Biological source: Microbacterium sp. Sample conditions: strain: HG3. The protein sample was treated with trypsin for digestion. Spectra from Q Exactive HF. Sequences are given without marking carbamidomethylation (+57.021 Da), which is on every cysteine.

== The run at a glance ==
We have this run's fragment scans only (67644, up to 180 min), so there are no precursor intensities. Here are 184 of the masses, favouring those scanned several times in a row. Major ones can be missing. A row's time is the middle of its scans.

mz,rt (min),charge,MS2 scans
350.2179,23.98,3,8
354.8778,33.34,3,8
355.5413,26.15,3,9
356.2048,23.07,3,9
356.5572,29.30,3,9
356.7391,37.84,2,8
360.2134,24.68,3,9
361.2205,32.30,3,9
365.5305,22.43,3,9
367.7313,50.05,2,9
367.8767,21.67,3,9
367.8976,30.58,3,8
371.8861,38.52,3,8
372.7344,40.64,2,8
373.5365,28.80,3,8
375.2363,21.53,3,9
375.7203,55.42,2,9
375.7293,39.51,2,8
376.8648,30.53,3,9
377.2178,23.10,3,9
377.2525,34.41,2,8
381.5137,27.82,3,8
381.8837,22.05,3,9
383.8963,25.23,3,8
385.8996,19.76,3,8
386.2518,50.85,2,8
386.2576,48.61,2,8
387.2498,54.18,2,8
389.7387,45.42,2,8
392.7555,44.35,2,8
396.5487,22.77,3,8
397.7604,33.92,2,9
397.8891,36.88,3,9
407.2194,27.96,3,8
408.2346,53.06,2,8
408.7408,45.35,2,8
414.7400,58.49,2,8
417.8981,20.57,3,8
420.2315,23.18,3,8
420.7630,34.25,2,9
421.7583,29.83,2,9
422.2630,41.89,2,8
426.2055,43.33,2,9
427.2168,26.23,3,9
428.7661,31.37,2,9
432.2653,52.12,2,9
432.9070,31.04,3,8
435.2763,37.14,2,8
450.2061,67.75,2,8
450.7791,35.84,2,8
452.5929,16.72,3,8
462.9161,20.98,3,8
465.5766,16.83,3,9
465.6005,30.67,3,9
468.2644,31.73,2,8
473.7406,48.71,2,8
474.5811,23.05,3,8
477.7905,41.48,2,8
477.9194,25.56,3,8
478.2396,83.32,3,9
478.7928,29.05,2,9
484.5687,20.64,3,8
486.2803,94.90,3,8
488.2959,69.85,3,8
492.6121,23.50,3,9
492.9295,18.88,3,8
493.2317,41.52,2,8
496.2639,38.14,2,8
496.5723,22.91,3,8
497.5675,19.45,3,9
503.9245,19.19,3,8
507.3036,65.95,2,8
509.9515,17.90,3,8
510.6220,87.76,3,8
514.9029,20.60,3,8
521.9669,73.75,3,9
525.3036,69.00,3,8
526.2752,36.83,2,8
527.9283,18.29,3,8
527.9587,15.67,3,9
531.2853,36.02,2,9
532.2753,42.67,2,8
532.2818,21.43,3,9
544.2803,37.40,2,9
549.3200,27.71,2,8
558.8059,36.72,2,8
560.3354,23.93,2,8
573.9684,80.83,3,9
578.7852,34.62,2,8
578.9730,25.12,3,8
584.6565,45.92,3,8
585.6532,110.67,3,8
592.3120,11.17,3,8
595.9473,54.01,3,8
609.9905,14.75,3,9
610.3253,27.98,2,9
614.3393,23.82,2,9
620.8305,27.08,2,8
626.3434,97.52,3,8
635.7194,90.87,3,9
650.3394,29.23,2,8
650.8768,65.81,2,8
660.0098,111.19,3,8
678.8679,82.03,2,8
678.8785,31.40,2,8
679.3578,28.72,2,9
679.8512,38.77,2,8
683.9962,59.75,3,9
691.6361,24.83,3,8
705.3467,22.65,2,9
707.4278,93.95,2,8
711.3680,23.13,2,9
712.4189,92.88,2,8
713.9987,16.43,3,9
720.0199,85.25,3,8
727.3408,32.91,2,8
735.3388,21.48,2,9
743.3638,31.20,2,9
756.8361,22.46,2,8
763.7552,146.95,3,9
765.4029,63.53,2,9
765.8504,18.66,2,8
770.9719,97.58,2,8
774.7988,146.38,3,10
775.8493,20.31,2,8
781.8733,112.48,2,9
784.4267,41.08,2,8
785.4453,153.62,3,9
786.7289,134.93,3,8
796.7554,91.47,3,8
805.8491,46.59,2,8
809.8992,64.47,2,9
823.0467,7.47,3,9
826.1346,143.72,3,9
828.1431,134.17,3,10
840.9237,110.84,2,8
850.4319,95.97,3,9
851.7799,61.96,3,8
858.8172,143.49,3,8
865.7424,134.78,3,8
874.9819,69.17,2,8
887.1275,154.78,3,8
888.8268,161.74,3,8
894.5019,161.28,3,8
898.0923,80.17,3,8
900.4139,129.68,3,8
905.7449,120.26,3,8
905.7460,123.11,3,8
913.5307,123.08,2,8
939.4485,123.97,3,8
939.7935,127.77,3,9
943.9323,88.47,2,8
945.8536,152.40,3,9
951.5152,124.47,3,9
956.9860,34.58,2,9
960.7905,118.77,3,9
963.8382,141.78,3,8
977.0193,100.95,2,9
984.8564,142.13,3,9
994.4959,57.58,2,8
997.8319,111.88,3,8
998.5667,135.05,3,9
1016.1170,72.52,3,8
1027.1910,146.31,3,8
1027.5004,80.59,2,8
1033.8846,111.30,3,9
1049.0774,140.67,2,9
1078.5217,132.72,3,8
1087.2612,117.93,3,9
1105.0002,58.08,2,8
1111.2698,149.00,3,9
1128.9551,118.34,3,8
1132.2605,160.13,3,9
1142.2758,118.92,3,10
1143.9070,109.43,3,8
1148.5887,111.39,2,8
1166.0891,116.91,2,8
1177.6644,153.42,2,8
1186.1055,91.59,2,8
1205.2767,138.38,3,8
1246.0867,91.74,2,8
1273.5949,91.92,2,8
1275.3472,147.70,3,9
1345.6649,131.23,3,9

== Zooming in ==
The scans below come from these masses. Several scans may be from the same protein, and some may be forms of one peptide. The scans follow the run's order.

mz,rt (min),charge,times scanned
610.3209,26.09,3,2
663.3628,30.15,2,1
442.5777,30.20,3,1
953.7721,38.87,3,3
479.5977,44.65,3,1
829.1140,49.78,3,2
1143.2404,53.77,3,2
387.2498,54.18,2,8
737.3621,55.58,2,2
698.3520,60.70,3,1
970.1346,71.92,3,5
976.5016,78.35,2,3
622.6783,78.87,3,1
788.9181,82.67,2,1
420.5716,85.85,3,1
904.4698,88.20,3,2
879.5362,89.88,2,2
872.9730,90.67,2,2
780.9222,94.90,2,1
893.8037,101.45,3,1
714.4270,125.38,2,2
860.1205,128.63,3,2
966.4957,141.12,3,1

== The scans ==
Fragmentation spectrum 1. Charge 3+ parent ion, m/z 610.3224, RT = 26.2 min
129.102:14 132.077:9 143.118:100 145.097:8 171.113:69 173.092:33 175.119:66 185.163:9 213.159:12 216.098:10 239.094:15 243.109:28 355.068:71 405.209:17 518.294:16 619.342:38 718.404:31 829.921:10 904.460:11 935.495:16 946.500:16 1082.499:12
Possible peptides: {"VANQQLDRGEVTITER": 0.90}
Source protein: HAMP domain-containing histidine kinase (NMQ05_06020, A0ACD4B9H4, Microbacterium maritypicum)
Matched peaks: {"143.118": "a2", "171.113": "b2", "175.119": "y1", "619.342": "y5", "718.404": "y6", "243.109": "internal-NQ", "405.209": "y3", "518.294": "y4", "904.460": "y8", "829.921": "y14(2+)"}

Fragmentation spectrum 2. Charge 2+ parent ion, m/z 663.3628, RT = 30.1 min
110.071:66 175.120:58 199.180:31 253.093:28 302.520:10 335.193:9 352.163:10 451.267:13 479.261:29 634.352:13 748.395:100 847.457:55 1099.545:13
Possible peptides: {"LLDHVNTSLASR": 0.90}
Source protein: HAMP domain-containing histidine kinase (NMQ05_06020, A0ACD4B9H4, Microbacterium maritypicum)
Matched peaks: {"748.395": "y7", "110.071": "immonium H", "175.120": "y1", "847.457": "y8", "199.180": "a2", "479.261": "b4", "253.093": "internal-DH", "634.352": "y6", "451.267": "a4", "1099.545": "y10", "352.163": "internal-DHV"}

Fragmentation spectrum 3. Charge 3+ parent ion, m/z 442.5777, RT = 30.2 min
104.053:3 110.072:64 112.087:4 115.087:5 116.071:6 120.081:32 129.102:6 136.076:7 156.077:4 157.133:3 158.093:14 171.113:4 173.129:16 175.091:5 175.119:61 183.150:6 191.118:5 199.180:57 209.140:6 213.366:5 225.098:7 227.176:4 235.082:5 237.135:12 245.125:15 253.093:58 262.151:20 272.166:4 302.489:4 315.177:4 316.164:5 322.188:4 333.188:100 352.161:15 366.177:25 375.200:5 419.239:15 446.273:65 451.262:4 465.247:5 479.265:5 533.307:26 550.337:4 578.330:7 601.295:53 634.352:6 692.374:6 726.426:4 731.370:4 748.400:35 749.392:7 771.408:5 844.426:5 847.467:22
The same neutral mass as scan 2, in a different charge state and at about the same time. Recurring here: that scan's b4, y1, y6, y7 and y8.
Possible peptides: {"LLDHVNTSLASR": 0.99}
Source protein: HAMP domain-containing histidine kinase (NMQ05_06020, A0ACD4B9H4, Microbacterium maritypicum)
Matched peaks: {"333.188": "y3", "446.273": "y4", "110.072": "immonium H", "175.119": "y1", "253.093": "internal-DH", "199.180": "a2", "748.400": "y7", "533.307": "y5", "366.177": "internal-LDH", "847.467": "y8", "262.151": "y2", "245.125": "y2-NH3", "352.161": "internal-DHV", "158.093": "y1-NH3", "237.135": "internal-HV", "578.330": "b5", "225.098": "internal-DH-CO", "634.352": "y6", "692.374": "b6", "209.140": "internal-HV-CO", "479.265": "b4", "465.247": "internal-LDHV", "316.164": "y3-NH3", "315.177": "y3-H2O", "550.337": "a5", "227.176": "b2", "731.370": "y7-NH3", "112.087": "immonium R-NH3"}

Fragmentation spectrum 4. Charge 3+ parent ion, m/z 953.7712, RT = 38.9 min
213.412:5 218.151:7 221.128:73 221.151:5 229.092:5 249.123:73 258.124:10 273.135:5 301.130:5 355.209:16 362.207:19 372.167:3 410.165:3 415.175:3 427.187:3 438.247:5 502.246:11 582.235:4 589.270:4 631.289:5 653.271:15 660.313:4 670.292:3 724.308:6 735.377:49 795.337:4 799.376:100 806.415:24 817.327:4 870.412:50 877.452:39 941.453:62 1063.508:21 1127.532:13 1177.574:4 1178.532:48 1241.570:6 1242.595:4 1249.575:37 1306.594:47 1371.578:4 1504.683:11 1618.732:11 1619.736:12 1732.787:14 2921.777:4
Possible peptides: {"TFIASEREEDAGPTNNWAAPAEM(ox)HAK": 0.99}
Matched peaks: {"799.376": "y7", "221.128": "a2", "249.123": "b2", "941.453": "y9", "870.412": "y8", "735.377": "y7-CH4SO", "1178.532": "b10", "1306.594": "b12", "877.452": "y9-CH4SO", "1249.575": "b11", "806.415": "y8-CH4SO", "1063.508": "b9", "362.207": "b3", "355.209": "y3", "653.271": "internal-PAEM(ox)HA", "1732.787": "b16", "1127.532": "y10", "1619.736": "b15 iso1", "1504.683": "b14", "1618.732": "b15", "502.246": "y4", "258.124": "internal-WA", "218.151": "y2", "1241.570": "y11", "229.092": "internal-NN", "273.135": "internal-NW-CO", "631.289": "y5", "438.247": "y4-CH4SO", "301.130": "internal-NW", "582.235": "internal-PAEM(ox)H", "1177.574": "y11-CH4SO", "415.175": "internal-NNW", "372.167": "internal-NWA"}

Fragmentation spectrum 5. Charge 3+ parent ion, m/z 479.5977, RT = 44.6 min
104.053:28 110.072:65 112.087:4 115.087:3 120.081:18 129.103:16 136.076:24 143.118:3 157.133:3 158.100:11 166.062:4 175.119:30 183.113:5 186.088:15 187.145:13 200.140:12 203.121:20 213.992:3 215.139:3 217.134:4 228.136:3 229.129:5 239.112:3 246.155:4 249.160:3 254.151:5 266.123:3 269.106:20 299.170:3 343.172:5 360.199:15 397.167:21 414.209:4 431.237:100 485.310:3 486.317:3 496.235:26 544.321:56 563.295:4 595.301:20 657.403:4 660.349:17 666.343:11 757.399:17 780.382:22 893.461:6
Possible peptides: {"MHQVVANLLANAR": 0.99}
Source protein: HAMP domain-containing histidine kinase (NMQ05_06020, A0ACD4B9H4, Microbacterium maritypicum)
Matched peaks: {"431.237": "y4", "110.072": "immonium H", "544.321": "y5", "175.119": "y1", "104.053": "immonium M", "496.235": "b4", "780.382": "b7", "397.167": "b3", "269.106": "b2", "595.301": "b5", "186.088": "internal-AN", "360.199": "y3", "200.140": "internal-QV-CO", "666.343": "b6", "893.461": "b8", "229.129": "y2-NH3", "343.172": "y3-NH3", "246.155": "y2", "112.087": "immonium R-NH3", "657.403": "y6", "414.209": "y4-NH3", "228.136": "internal-QV", "266.123": "internal-HQ", "299.170": "internal-ANL"}

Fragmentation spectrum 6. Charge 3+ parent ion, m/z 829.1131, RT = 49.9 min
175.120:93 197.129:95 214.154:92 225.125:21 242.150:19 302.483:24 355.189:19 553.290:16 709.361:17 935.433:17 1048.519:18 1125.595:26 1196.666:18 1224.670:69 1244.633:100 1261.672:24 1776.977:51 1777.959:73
Possible peptides: {"QLGSLNREQVVPVIQDTYNRR": 0.40, "QLGSINREQVVPVIQDTYNRR": 0.40, "QLGSLNREQVVPVLQDTYNRR": 0.10}
Source protein: DNA helicase (NMQ05_00105, A0ACD4B6D4, Microbacterium maritypicum)
Matched peaks, assuming the first: {"1244.633": "y10-NH3", "197.129": "internal-VP", "175.120": "y1", "214.154": "a2", "1224.670": "b11", "1776.977": "b16", "1125.595": "b10", "1261.672": "y10", "225.125": "b2-NH3", "242.150": "b2", "355.189": "y5(2+)", "1048.519": "y8-NH3", "935.433": "y7-NH3", "709.361": "y5"}

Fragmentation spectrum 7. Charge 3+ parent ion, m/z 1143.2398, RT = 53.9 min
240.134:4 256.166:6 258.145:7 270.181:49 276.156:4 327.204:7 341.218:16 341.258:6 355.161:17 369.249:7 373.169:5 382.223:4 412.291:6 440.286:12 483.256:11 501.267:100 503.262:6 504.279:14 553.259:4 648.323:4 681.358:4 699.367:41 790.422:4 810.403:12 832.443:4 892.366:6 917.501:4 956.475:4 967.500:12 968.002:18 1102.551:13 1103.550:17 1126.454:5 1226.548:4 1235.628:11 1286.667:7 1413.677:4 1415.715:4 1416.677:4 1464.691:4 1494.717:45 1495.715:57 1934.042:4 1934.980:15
Possible peptides: {"LGVVAYGEKGEEFDPQRHEAIFQQPTPGAEK": 0.90}
Matched peaks: {"501.267": "y5", "1495.715": "b14 iso1", "270.181": "b3", "1494.717": "b14", "699.367": "y7", "968.002": "y17(2+) iso1", "355.161": "internal-PGAE", "1103.550": "y10 iso1", "1102.551": "y10", "440.286": "b5", "810.403": "y8-NH3", "967.500": "y17(2+)", "483.256": "y5-H2O", "369.249": "b4", "1286.667": "y12", "327.204": "internal-GVVA", "258.145": "y2-H2O", "256.166": "internal-GVV", "412.291": "a5", "917.501": "b9", "681.358": "y7-H2O", "276.156": "y2", "1415.715": "y13", "648.323": "internal-PQRHE", "553.259": "internal-PTPGAE"}

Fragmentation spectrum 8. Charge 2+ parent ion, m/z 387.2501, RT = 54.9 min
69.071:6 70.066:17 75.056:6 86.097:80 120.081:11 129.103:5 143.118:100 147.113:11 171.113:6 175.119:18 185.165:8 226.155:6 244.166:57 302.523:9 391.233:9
Possible peptides: {"GIIVFPK": 0.98}
Matched peaks: {"143.118": "a2", "86.097": "immonium L/I", "244.166": "y2", "70.066": "immonium P", "147.113": "y1", "120.081": "immonium F", "391.233": "y3", "226.155": "y2-H2O", "171.113": "b2", "129.103": "y1-H2O"}

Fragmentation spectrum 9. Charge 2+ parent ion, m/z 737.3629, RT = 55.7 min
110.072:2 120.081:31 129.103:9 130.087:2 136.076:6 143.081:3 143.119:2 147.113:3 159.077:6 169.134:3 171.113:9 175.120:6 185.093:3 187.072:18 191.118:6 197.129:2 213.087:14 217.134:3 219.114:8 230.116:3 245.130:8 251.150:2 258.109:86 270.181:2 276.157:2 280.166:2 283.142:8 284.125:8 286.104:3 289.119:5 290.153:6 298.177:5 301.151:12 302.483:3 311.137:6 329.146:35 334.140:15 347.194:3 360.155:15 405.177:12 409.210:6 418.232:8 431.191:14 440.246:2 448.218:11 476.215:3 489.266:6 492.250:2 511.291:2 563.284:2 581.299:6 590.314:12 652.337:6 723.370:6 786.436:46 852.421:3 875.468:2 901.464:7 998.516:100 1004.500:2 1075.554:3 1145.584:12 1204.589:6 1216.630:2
Possible peptides: {"ADAAFPDPVTAAAEK": 0.99}
Matched peaks: {"998.516": "y10", "258.109": "b3", "786.436": "y8", "329.146": "b4", "120.081": "immonium F", "187.072": "b2", "360.155": "internal-FPD", "431.191": "internal-AFPD", "213.087": "internal-PD", "301.151": "a4", "1145.584": "y11", "405.177": "internal-DAAF", "590.314": "y6", "448.218": "a5", "129.103": "y1-H2O", "245.130": "internal-FP", "219.114": "internal-AF", "418.232": "y4", "901.464": "y9", "191.118": "internal-AF-CO", "409.210": "internal-PDPV", "489.266": "y5", "159.077": "a2", "290.153": "internal-AAF", "311.137": "b4-H2O", "298.177": "internal-PVT", "143.081": "internal-AA", "147.113": "y1", "217.134": "internal-FP-CO", "185.093": "internal-PD-CO", "476.215": "b5", "169.134": "internal-PV-CO", "230.116": "a3", "347.194": "y3", "276.157": "y2", "1216.630": "y12", "511.291": "internal-PVTAAA", "130.087": "y1-NH3", "197.129": "internal-PV", "280.166": "internal-PVT-H2O"}

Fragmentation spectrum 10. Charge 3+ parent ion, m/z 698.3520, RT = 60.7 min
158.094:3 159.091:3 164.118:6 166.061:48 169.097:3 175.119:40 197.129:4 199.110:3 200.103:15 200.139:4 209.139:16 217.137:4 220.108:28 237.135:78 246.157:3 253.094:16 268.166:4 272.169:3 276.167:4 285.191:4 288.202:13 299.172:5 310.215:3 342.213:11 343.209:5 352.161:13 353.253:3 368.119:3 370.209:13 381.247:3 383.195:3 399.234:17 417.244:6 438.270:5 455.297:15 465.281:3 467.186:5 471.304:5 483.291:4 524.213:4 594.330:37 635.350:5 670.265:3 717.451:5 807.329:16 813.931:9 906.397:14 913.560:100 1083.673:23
Possible peptides: {"VHDDGPGIDPAIRDELFAR": 0.90}
Source protein: HAMP domain-containing histidine kinase (NMQ05_06020, A0ACD4B9H4, Microbacterium maritypicum)
Matched peaks: {"237.135": "b2", "175.119": "y1", "594.330": "y10(2+)", "209.139": "a2", "906.397": "b9", "352.161": "b3", "813.931": "y15(2+)", "467.186": "b4", "635.350": "y5", "268.166": "internal-PGI", "524.213": "b5", "368.119": "internal-HDD", "383.195": "internal-PGID", "246.157": "y2", "158.094": "y1-NH3"}
Apparently also in the isolation window: AAGLGLPVFVKPAR [z=2] - b3 200.103, y3 343.209, b5 370.209, y4 471.304, b6 483.291, y8 913.560, y10 1083.673

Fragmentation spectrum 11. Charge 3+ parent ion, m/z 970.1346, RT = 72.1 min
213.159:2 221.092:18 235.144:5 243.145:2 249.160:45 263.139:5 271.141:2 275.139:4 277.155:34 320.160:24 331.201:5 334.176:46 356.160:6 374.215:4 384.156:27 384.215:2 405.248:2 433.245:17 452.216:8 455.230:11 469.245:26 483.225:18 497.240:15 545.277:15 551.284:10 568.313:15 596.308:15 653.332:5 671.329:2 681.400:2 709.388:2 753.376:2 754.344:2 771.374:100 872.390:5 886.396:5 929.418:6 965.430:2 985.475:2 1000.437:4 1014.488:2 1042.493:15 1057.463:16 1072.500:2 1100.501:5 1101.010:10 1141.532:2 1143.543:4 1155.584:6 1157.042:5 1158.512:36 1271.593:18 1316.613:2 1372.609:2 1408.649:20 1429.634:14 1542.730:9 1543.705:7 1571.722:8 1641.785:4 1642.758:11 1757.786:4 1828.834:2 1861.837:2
Possible peptides: {"IYGYVLGGGVTADAYHITGNDPEGNGAAR": 0.99}
Source protein: 3-oxoacyl-[acyl-carrier-protein] synthase 2 (PWF71_07505, A0AAJ6AT20, Microbacterium maritypicum)
Matched peaks: {"771.374": "y8", "334.176": "b3", "249.160": "a2", "1158.512": "y12", "277.155": "b2", "384.156": "internal-YGY", "469.245": "a4", "320.160": "internal-GYV", "1408.649": "y14", "1271.593": "y13", "221.092": "internal-YG", "483.225": "internal-YGYV", "433.245": "internal-GYVL", "1057.463": "y11", "568.313": "a5", "497.240": "b4", "596.308": "b5", "545.277": "y6", "1642.758": "y16", "1101.010": "y23(2+) iso1", "1571.722": "y15", "235.144": "internal-YV-CO", "1100.501": "y23(2+)", "1157.042": "y24(2+)", "886.396": "y9", "263.139": "internal-YV", "1757.786": "y17", "1000.437": "y10", "374.215": "y4", "213.159": "internal-VL", "965.430": "y19(2+)", "681.400": "a6", "1316.613": "y27(2+)", "709.388": "b6", "754.344": "y8-NH3", "1828.834": "y18", "271.141": "internal-GGGV"}

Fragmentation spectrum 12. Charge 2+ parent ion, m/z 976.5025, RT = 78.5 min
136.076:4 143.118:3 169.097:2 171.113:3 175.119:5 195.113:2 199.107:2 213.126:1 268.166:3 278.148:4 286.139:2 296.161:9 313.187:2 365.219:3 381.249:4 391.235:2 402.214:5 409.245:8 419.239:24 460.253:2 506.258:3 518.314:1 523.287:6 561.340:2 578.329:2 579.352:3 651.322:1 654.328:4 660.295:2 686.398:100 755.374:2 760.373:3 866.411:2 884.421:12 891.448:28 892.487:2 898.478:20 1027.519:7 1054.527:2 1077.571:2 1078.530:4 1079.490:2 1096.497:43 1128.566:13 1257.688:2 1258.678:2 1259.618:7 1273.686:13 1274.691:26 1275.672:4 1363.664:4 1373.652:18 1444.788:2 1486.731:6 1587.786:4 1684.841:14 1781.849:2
Possible peptides: {"VAPPTINMTEPDPAVPFR": 0.99}
Source protein: 3-oxoacyl-[acyl-carrier-protein] synthase 2 (PWF71_07505, A0AAJ6AT20, Microbacterium maritypicum)
Matched peaks: {"686.398": "y6", "891.448": "y16(2+)", "419.239": "y3", "898.478": "y8", "1373.652": "y12", "1684.841": "y15", "1128.566": "y10", "296.161": "internal-PPT", "409.245": "internal-PPTI", "1259.618": "y11", "1027.519": "y9", "1486.731": "y13", "523.287": "internal-PPTIN", "175.119": "y1", "402.214": "y3-NH3", "654.328": "internal-PPTINM", "1587.786": "y14", "1363.664": "b13", "278.148": "internal-PPT-H2O", "171.113": "b2", "579.352": "b6", "268.166": "b3", "143.118": "a2", "365.219": "b4", "169.097": "internal-AP", "199.107": "internal-PT", "1054.527": "b10", "561.340": "b6-H2O", "195.113": "internal-PP", "518.314": "y4"}

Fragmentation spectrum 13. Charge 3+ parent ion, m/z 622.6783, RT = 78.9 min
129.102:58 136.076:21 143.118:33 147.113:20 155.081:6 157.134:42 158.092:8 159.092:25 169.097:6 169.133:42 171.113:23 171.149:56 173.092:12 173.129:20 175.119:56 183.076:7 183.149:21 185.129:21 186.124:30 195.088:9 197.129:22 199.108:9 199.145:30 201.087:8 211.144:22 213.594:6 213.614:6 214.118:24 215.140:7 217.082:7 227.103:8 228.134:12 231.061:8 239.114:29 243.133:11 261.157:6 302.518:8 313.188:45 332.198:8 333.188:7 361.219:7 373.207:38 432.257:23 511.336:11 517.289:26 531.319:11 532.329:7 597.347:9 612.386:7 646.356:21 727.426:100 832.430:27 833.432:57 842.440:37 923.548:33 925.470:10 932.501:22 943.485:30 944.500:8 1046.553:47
Possible peptides: {"RALGLTDDTPVPLGWVR": 0.90}
Matched peaks: {"727.426": "y6", "175.119": "y1", "842.440": "b8", "923.548": "y8", "943.485": "b9", "517.289": "y4", "159.092": "immonium W", "511.336": "b5", "925.470": "b9-H2O", "158.092": "y1-NH3", "612.386": "b6"}
Apparently also in the isolation window: VVNVWDVVSAR [z=2] - b2 199.145, b3 313.188, y3 333.188, y4 432.257, y6 646.356, y7 832.430

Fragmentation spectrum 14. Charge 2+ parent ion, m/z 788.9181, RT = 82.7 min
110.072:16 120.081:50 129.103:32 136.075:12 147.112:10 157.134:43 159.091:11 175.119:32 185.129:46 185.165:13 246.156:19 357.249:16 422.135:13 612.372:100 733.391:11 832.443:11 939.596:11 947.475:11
Possible peptides: {"ALEYM(ox)DLIPGTPLK": 0.90}
Matched peaks: {"612.372": "y6", "185.129": "b2", "157.134": "a2", "129.103": "y1-H2O", "357.249": "y3", "136.075": "immonium Y", "147.112": "y1"}

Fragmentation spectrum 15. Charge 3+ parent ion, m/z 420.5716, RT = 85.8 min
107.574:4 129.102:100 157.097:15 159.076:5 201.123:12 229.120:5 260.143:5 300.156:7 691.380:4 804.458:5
Possible peptides: {"GVADLLDAVMKK": 0.90}
Matched peaks: {"129.102": "a2", "157.097": "b2", "201.123": "internal-DL-CO", "300.156": "internal-ADL", "229.120": "internal-DL", "804.458": "y7", "260.143": "internal-MK", "691.380": "y6"}

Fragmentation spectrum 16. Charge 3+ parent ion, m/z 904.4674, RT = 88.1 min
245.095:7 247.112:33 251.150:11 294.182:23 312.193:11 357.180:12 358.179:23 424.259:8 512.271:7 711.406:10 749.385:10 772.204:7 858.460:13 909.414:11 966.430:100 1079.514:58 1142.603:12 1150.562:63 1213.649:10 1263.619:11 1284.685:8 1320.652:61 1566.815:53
Possible peptides: {"VM(ox)PLTVPM(ox)LMPNAAAGNLSLQFHAR": 0.45, "VM(ox)PLTVPMLM(ox)PNAAAGNLSLQFHAR": 0.40}
Source protein: 3-oxoacyl-[acyl-carrier-protein] synthase 2 (PWF71_07505, A0AAJ6AT20, Microbacterium maritypicum)
Matched peaks, assuming the first: {"1566.815": "y15", "247.112": "b2", "294.182": "internal-PLT-H2O", "358.179": "internal-M(ox)PL", "858.460": "y7", "1142.603": "y10", "312.193": "internal-PLT", "1213.649": "y11", "1284.685": "y12", "512.271": "y4-H2O"}

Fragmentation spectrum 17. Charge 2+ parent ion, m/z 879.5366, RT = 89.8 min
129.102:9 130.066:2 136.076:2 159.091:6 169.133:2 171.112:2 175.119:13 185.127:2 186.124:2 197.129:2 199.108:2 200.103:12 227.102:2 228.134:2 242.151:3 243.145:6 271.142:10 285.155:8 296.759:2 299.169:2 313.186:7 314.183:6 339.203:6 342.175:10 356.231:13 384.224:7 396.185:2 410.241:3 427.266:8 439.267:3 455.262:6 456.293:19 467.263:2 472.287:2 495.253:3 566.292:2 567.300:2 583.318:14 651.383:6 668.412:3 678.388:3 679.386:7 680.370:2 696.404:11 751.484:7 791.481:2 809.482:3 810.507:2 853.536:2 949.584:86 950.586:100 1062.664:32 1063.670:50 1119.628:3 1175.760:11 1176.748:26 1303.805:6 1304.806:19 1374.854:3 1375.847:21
Possible peptides: {"LGGGVAQILPTPVVPLAR": 0.50, "LGGGVAQILPTPVVPIAR": 0.50}
Matched peaks, assuming the first: {"950.586": "y9 iso1", "949.584": "y9", "1062.664": "y10", "456.293": "y4", "583.318": "b7", "356.231": "a5", "175.119": "y1", "200.103": "internal-AQ", "1175.760": "y11", "696.404": "b8", "271.142": "internal-GGGV", "427.266": "a6", "285.155": "b4", "313.186": "internal-AQI", "751.484": "y7", "384.224": "b5", "679.386": "b8-NH3", "455.262": "b6", "1303.805": "y12", "668.412": "a8", "439.267": "y4-NH3", "242.151": "internal-QI", "678.388": "b8-H2O", "809.482": "b9", "1374.854": "y13", "228.134": "b3", "199.108": "internal-PT", "566.292": "b7-NH3", "171.112": "b2", "299.169": "internal-VAQ", "791.481": "b9-H2O", "185.127": "internal-LA", "169.133": "internal-PV-CO", "197.129": "internal-PV"}

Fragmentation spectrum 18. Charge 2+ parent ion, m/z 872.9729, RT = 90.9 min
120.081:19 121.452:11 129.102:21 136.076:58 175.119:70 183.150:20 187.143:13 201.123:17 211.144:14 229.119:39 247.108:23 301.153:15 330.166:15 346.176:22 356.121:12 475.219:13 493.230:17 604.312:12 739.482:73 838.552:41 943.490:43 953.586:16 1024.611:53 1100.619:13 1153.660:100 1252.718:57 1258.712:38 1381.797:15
Possible peptides: {"YTVEVEADVPLIAAVR": 0.90}
Matched peaks: {"1153.660": "y11", "739.482": "y7", "175.119": "y1", "136.076": "immonium Y", "1252.718": "y12", "1024.611": "y10", "838.552": "y8", "229.119": "internal-VE", "247.108": "b2-H2O", "346.176": "b3-H2O", "183.150": "internal-PL-CO", "493.230": "b4", "201.123": "internal-TV", "953.586": "y9", "330.166": "internal-TVE", "211.144": "internal-PL", "475.219": "b4-H2O"}

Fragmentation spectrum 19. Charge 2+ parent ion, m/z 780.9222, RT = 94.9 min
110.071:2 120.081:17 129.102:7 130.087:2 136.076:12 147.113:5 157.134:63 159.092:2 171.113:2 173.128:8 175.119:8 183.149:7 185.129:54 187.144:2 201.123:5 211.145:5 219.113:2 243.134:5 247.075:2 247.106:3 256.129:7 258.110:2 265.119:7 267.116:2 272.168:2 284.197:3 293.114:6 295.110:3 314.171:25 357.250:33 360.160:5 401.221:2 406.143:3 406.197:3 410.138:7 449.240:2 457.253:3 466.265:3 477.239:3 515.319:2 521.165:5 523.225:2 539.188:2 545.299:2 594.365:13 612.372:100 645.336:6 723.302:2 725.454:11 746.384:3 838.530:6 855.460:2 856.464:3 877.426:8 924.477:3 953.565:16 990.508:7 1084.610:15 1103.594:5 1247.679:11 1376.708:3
Against scan 14, this peptide measures about 15.99 Da lighter. Shared peaks include scan 14's b2, y1, y3 and y6.
Possible peptides: {"ALEYMDLIPGTPLK": 0.99}
Matched peaks: {"612.372": "y6", "157.134": "a2", "185.129": "b2", "357.250": "y3", "314.171": "b3", "953.565": "y9", "1084.610": "y10", "594.365": "y6-H2O", "136.076": "immonium Y", "725.454": "y7", "1247.679": "y11", "256.129": "internal-PGT", "183.149": "internal-IP-CO", "265.119": "internal-EY-CO", "410.138": "internal-YMD", "129.102": "y1-H2O", "293.114": "internal-EY", "147.113": "y1", "243.134": "internal-LE", "360.160": "internal-MDL", "211.145": "internal-IP", "295.110": "internal-YM", "406.197": "internal-LEY", "1376.708": "y12", "466.265": "internal-PGTPL", "477.239": "b4", "247.075": "internal-MD", "523.225": "internal-YMDL", "723.302": "b6", "515.319": "y5", "130.087": "y1-NH3", "449.240": "a4", "267.116": "internal-YM-CO"}

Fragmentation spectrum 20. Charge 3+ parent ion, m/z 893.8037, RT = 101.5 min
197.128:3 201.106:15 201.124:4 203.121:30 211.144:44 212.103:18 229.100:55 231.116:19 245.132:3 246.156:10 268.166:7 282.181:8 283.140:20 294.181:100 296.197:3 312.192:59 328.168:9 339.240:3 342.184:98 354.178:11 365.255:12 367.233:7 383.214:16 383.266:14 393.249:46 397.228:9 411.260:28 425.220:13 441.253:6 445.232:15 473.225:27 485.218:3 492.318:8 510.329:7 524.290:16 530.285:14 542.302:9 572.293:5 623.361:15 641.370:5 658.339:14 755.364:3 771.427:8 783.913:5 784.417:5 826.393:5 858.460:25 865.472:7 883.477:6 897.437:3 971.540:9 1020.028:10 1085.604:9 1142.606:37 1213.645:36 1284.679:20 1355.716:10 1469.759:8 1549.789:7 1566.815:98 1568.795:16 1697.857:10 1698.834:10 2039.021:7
Possible peptides: {"VMPLTVPMLMPNAAAGNLSLQFHAR": 0.99}
Source protein: 3-oxoacyl-[acyl-carrier-protein] synthase 2 (PWF71_07505, A0AAJ6AT20, Microbacterium maritypicum)
Matched peaks: {"294.181": "internal-PLT-H2O", "342.184": "internal-MPL", "1566.815": "y15", "312.192": "internal-PLT", "1142.606": "y10", "1213.645": "y11", "203.121": "a2", "411.260": "internal-PLTV", "473.225": "internal-PMLM", "858.460": "y7", "1284.679": "y12", "283.140": "internal-PNA", "231.116": "b2", "524.290": "b5-H2O", "383.214": "y3", "623.361": "b6-H2O", "530.285": "y4", "658.339": "y5", "354.178": "internal-PNAA", "246.156": "y2", "1020.028": "y19(2+)", "1697.857": "y16", "1355.716": "y13", "971.540": "y8", "328.168": "b3", "542.302": "b5", "771.427": "y6", "1469.759": "y14", "2039.021": "y19", "1549.789": "y15-NH3", "441.253": "b4", "784.417": "y15(2+) iso1", "641.370": "b6", "783.913": "y15(2+)"}

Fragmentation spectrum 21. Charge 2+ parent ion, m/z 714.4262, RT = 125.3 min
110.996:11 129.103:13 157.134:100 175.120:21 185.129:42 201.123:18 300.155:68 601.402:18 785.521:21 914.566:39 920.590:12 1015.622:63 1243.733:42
Possible peptides: {"AIDLTEALLLLSR": 0.99}
Source protein: HAMP domain-containing histidine kinase (NMQ05_01425, A0ACD4B6X3, Microbacterium maritypicum)
Matched peaks: {"157.134": "a2", "300.155": "b3", "1015.622": "y9", "185.129": "b2", "1243.733": "y11", "914.566": "y8", "175.120": "y1", "785.521": "y7", "201.123": "internal-LS", "601.402": "y5"}

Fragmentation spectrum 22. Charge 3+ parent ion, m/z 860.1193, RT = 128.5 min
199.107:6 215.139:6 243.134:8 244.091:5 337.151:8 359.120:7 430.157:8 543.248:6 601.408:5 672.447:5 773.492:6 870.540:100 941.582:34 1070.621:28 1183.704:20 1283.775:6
Possible peptides: {"GADDAIFLSSDGFVLEAPTASLILR": 0.90}
Source protein: Aminodeoxychorismate lyase (NMQ05_13780, A0ACD4B3C1, Microbacterium maritypicum)
Matched peaks: {"870.540": "y8", "941.582": "y9", "1070.621": "y10", "1183.704": "y11", "243.134": "internal-LE", "430.157": "b5", "359.120": "b4", "543.248": "b6", "215.139": "internal-LE-CO", "199.107": "internal-PT", "773.492": "y7", "601.408": "y5", "672.447": "y6", "244.091": "b3"}

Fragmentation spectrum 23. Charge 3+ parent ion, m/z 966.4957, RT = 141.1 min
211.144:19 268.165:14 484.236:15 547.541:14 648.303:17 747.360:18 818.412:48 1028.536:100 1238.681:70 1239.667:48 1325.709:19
Possible peptides: {"EDDVLMNLFVPAVESPLPLAVTDAEGR": 0.60}
Matched peaks: {"1028.536": "y10", "1238.681": "y12", "818.412": "y8", "211.144": "internal-PL", "1325.709": "y13", "747.360": "y7", "648.303": "y6", "268.165": "internal-VPA"}

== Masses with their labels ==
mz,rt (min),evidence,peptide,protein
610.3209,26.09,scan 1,VANQQLDRGEVTITER,HAMP domain-containing histidine kinase (A0ACD4B9H4)
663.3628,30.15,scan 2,LLDHVNTSLASR,HAMP domain-containing histidine kinase (A0ACD4B9H4)
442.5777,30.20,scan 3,LLDHVNTSLASR,HAMP domain-containing histidine kinase (A0ACD4B9H4)
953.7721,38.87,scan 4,TFIASEREEDAGPTNNWAAPAEM(ox)HAK,-
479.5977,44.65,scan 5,MHQVVANLLANAR,HAMP domain-containing histidine kinase (A0ACD4B9H4)
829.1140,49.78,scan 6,QLGSLNREQVVPVIQDTYNRR (I or L uncertain),DNA helicase (A0ACD4B6D4)
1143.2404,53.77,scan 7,LGVVAYGEKGEEFDPQRHEAIFQQPTPGAEK,-
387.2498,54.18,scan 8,GIIVFPK,-
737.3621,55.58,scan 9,ADAAFPDPVTAAAEK,-
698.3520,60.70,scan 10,VHDDGPGIDPAIRDELFAR,HAMP domain-containing histidine kinase (A0ACD4B9H4)
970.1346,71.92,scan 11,IYGYVLGGGVTADAYHITGNDPEGNGAAR,3-oxoacyl-[acyl-carrier-protein] synthase 2 (A0AAJ6AT20)
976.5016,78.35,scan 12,VAPPTINMTEPDPAVPFR,3-oxoacyl-[acyl-carrier-protein] synthase 2 (A0AAJ6AT20)
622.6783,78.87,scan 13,RALGLTDDTPVPLGWVR,-
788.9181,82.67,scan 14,ALEYM(ox)DLIPGTPLK,-
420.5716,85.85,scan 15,GVADLLDAVMKK,-
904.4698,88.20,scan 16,VM(ox)PLTVPM(ox)LMPNAAAGNLSLQFHAR (site uncertain),3-oxoacyl-[acyl-carrier-protein] synthase 2 (A0AAJ6AT20)
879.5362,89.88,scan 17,LGGGVAQILPTPVVPLAR (I or L uncertain),-
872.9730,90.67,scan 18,YTVEVEADVPLIAAVR,-
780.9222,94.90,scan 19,ALEYMDLIPGTPLK,-
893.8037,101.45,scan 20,VMPLTVPMLMPNAAAGNLSLQFHAR,3-oxoacyl-[acyl-carrier-protein] synthase 2 (A0AAJ6AT20)
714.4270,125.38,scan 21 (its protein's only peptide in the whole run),AIDLTEALLLLSR,HAMP domain-containing histidine kinase (A0ACD4B6X3) (rests on one peptide)
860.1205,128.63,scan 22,GADDAIFLSSDGFVLEAPTASLILR,Aminodeoxychorismate lyase (A0ACD4B3C1)
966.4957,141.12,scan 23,EDDVLMNLFVPAVESPLPLAVTDAEGR (uncertain),-

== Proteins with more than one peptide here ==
- Scans 1, 2, 3, 5 and 10: 4 peptides of HAMP domain-containing histidine kinase (NMQ05_06020, A0ACD4B9H4, Microbacterium maritypicum). These scans cover residues 208-223, 245-256, 386-398 and 422-440 of its 501 residues.
- Scans 11, 12, 16 and 20: 3 peptides of 3-oxoacyl-[acyl-carrier-protein] synthase 2 (PWF71_07505, A0AAJ6AT20, Microbacterium maritypicum). These scans cover residues 128-152, 252-280 and 360-377 of its 412 residues.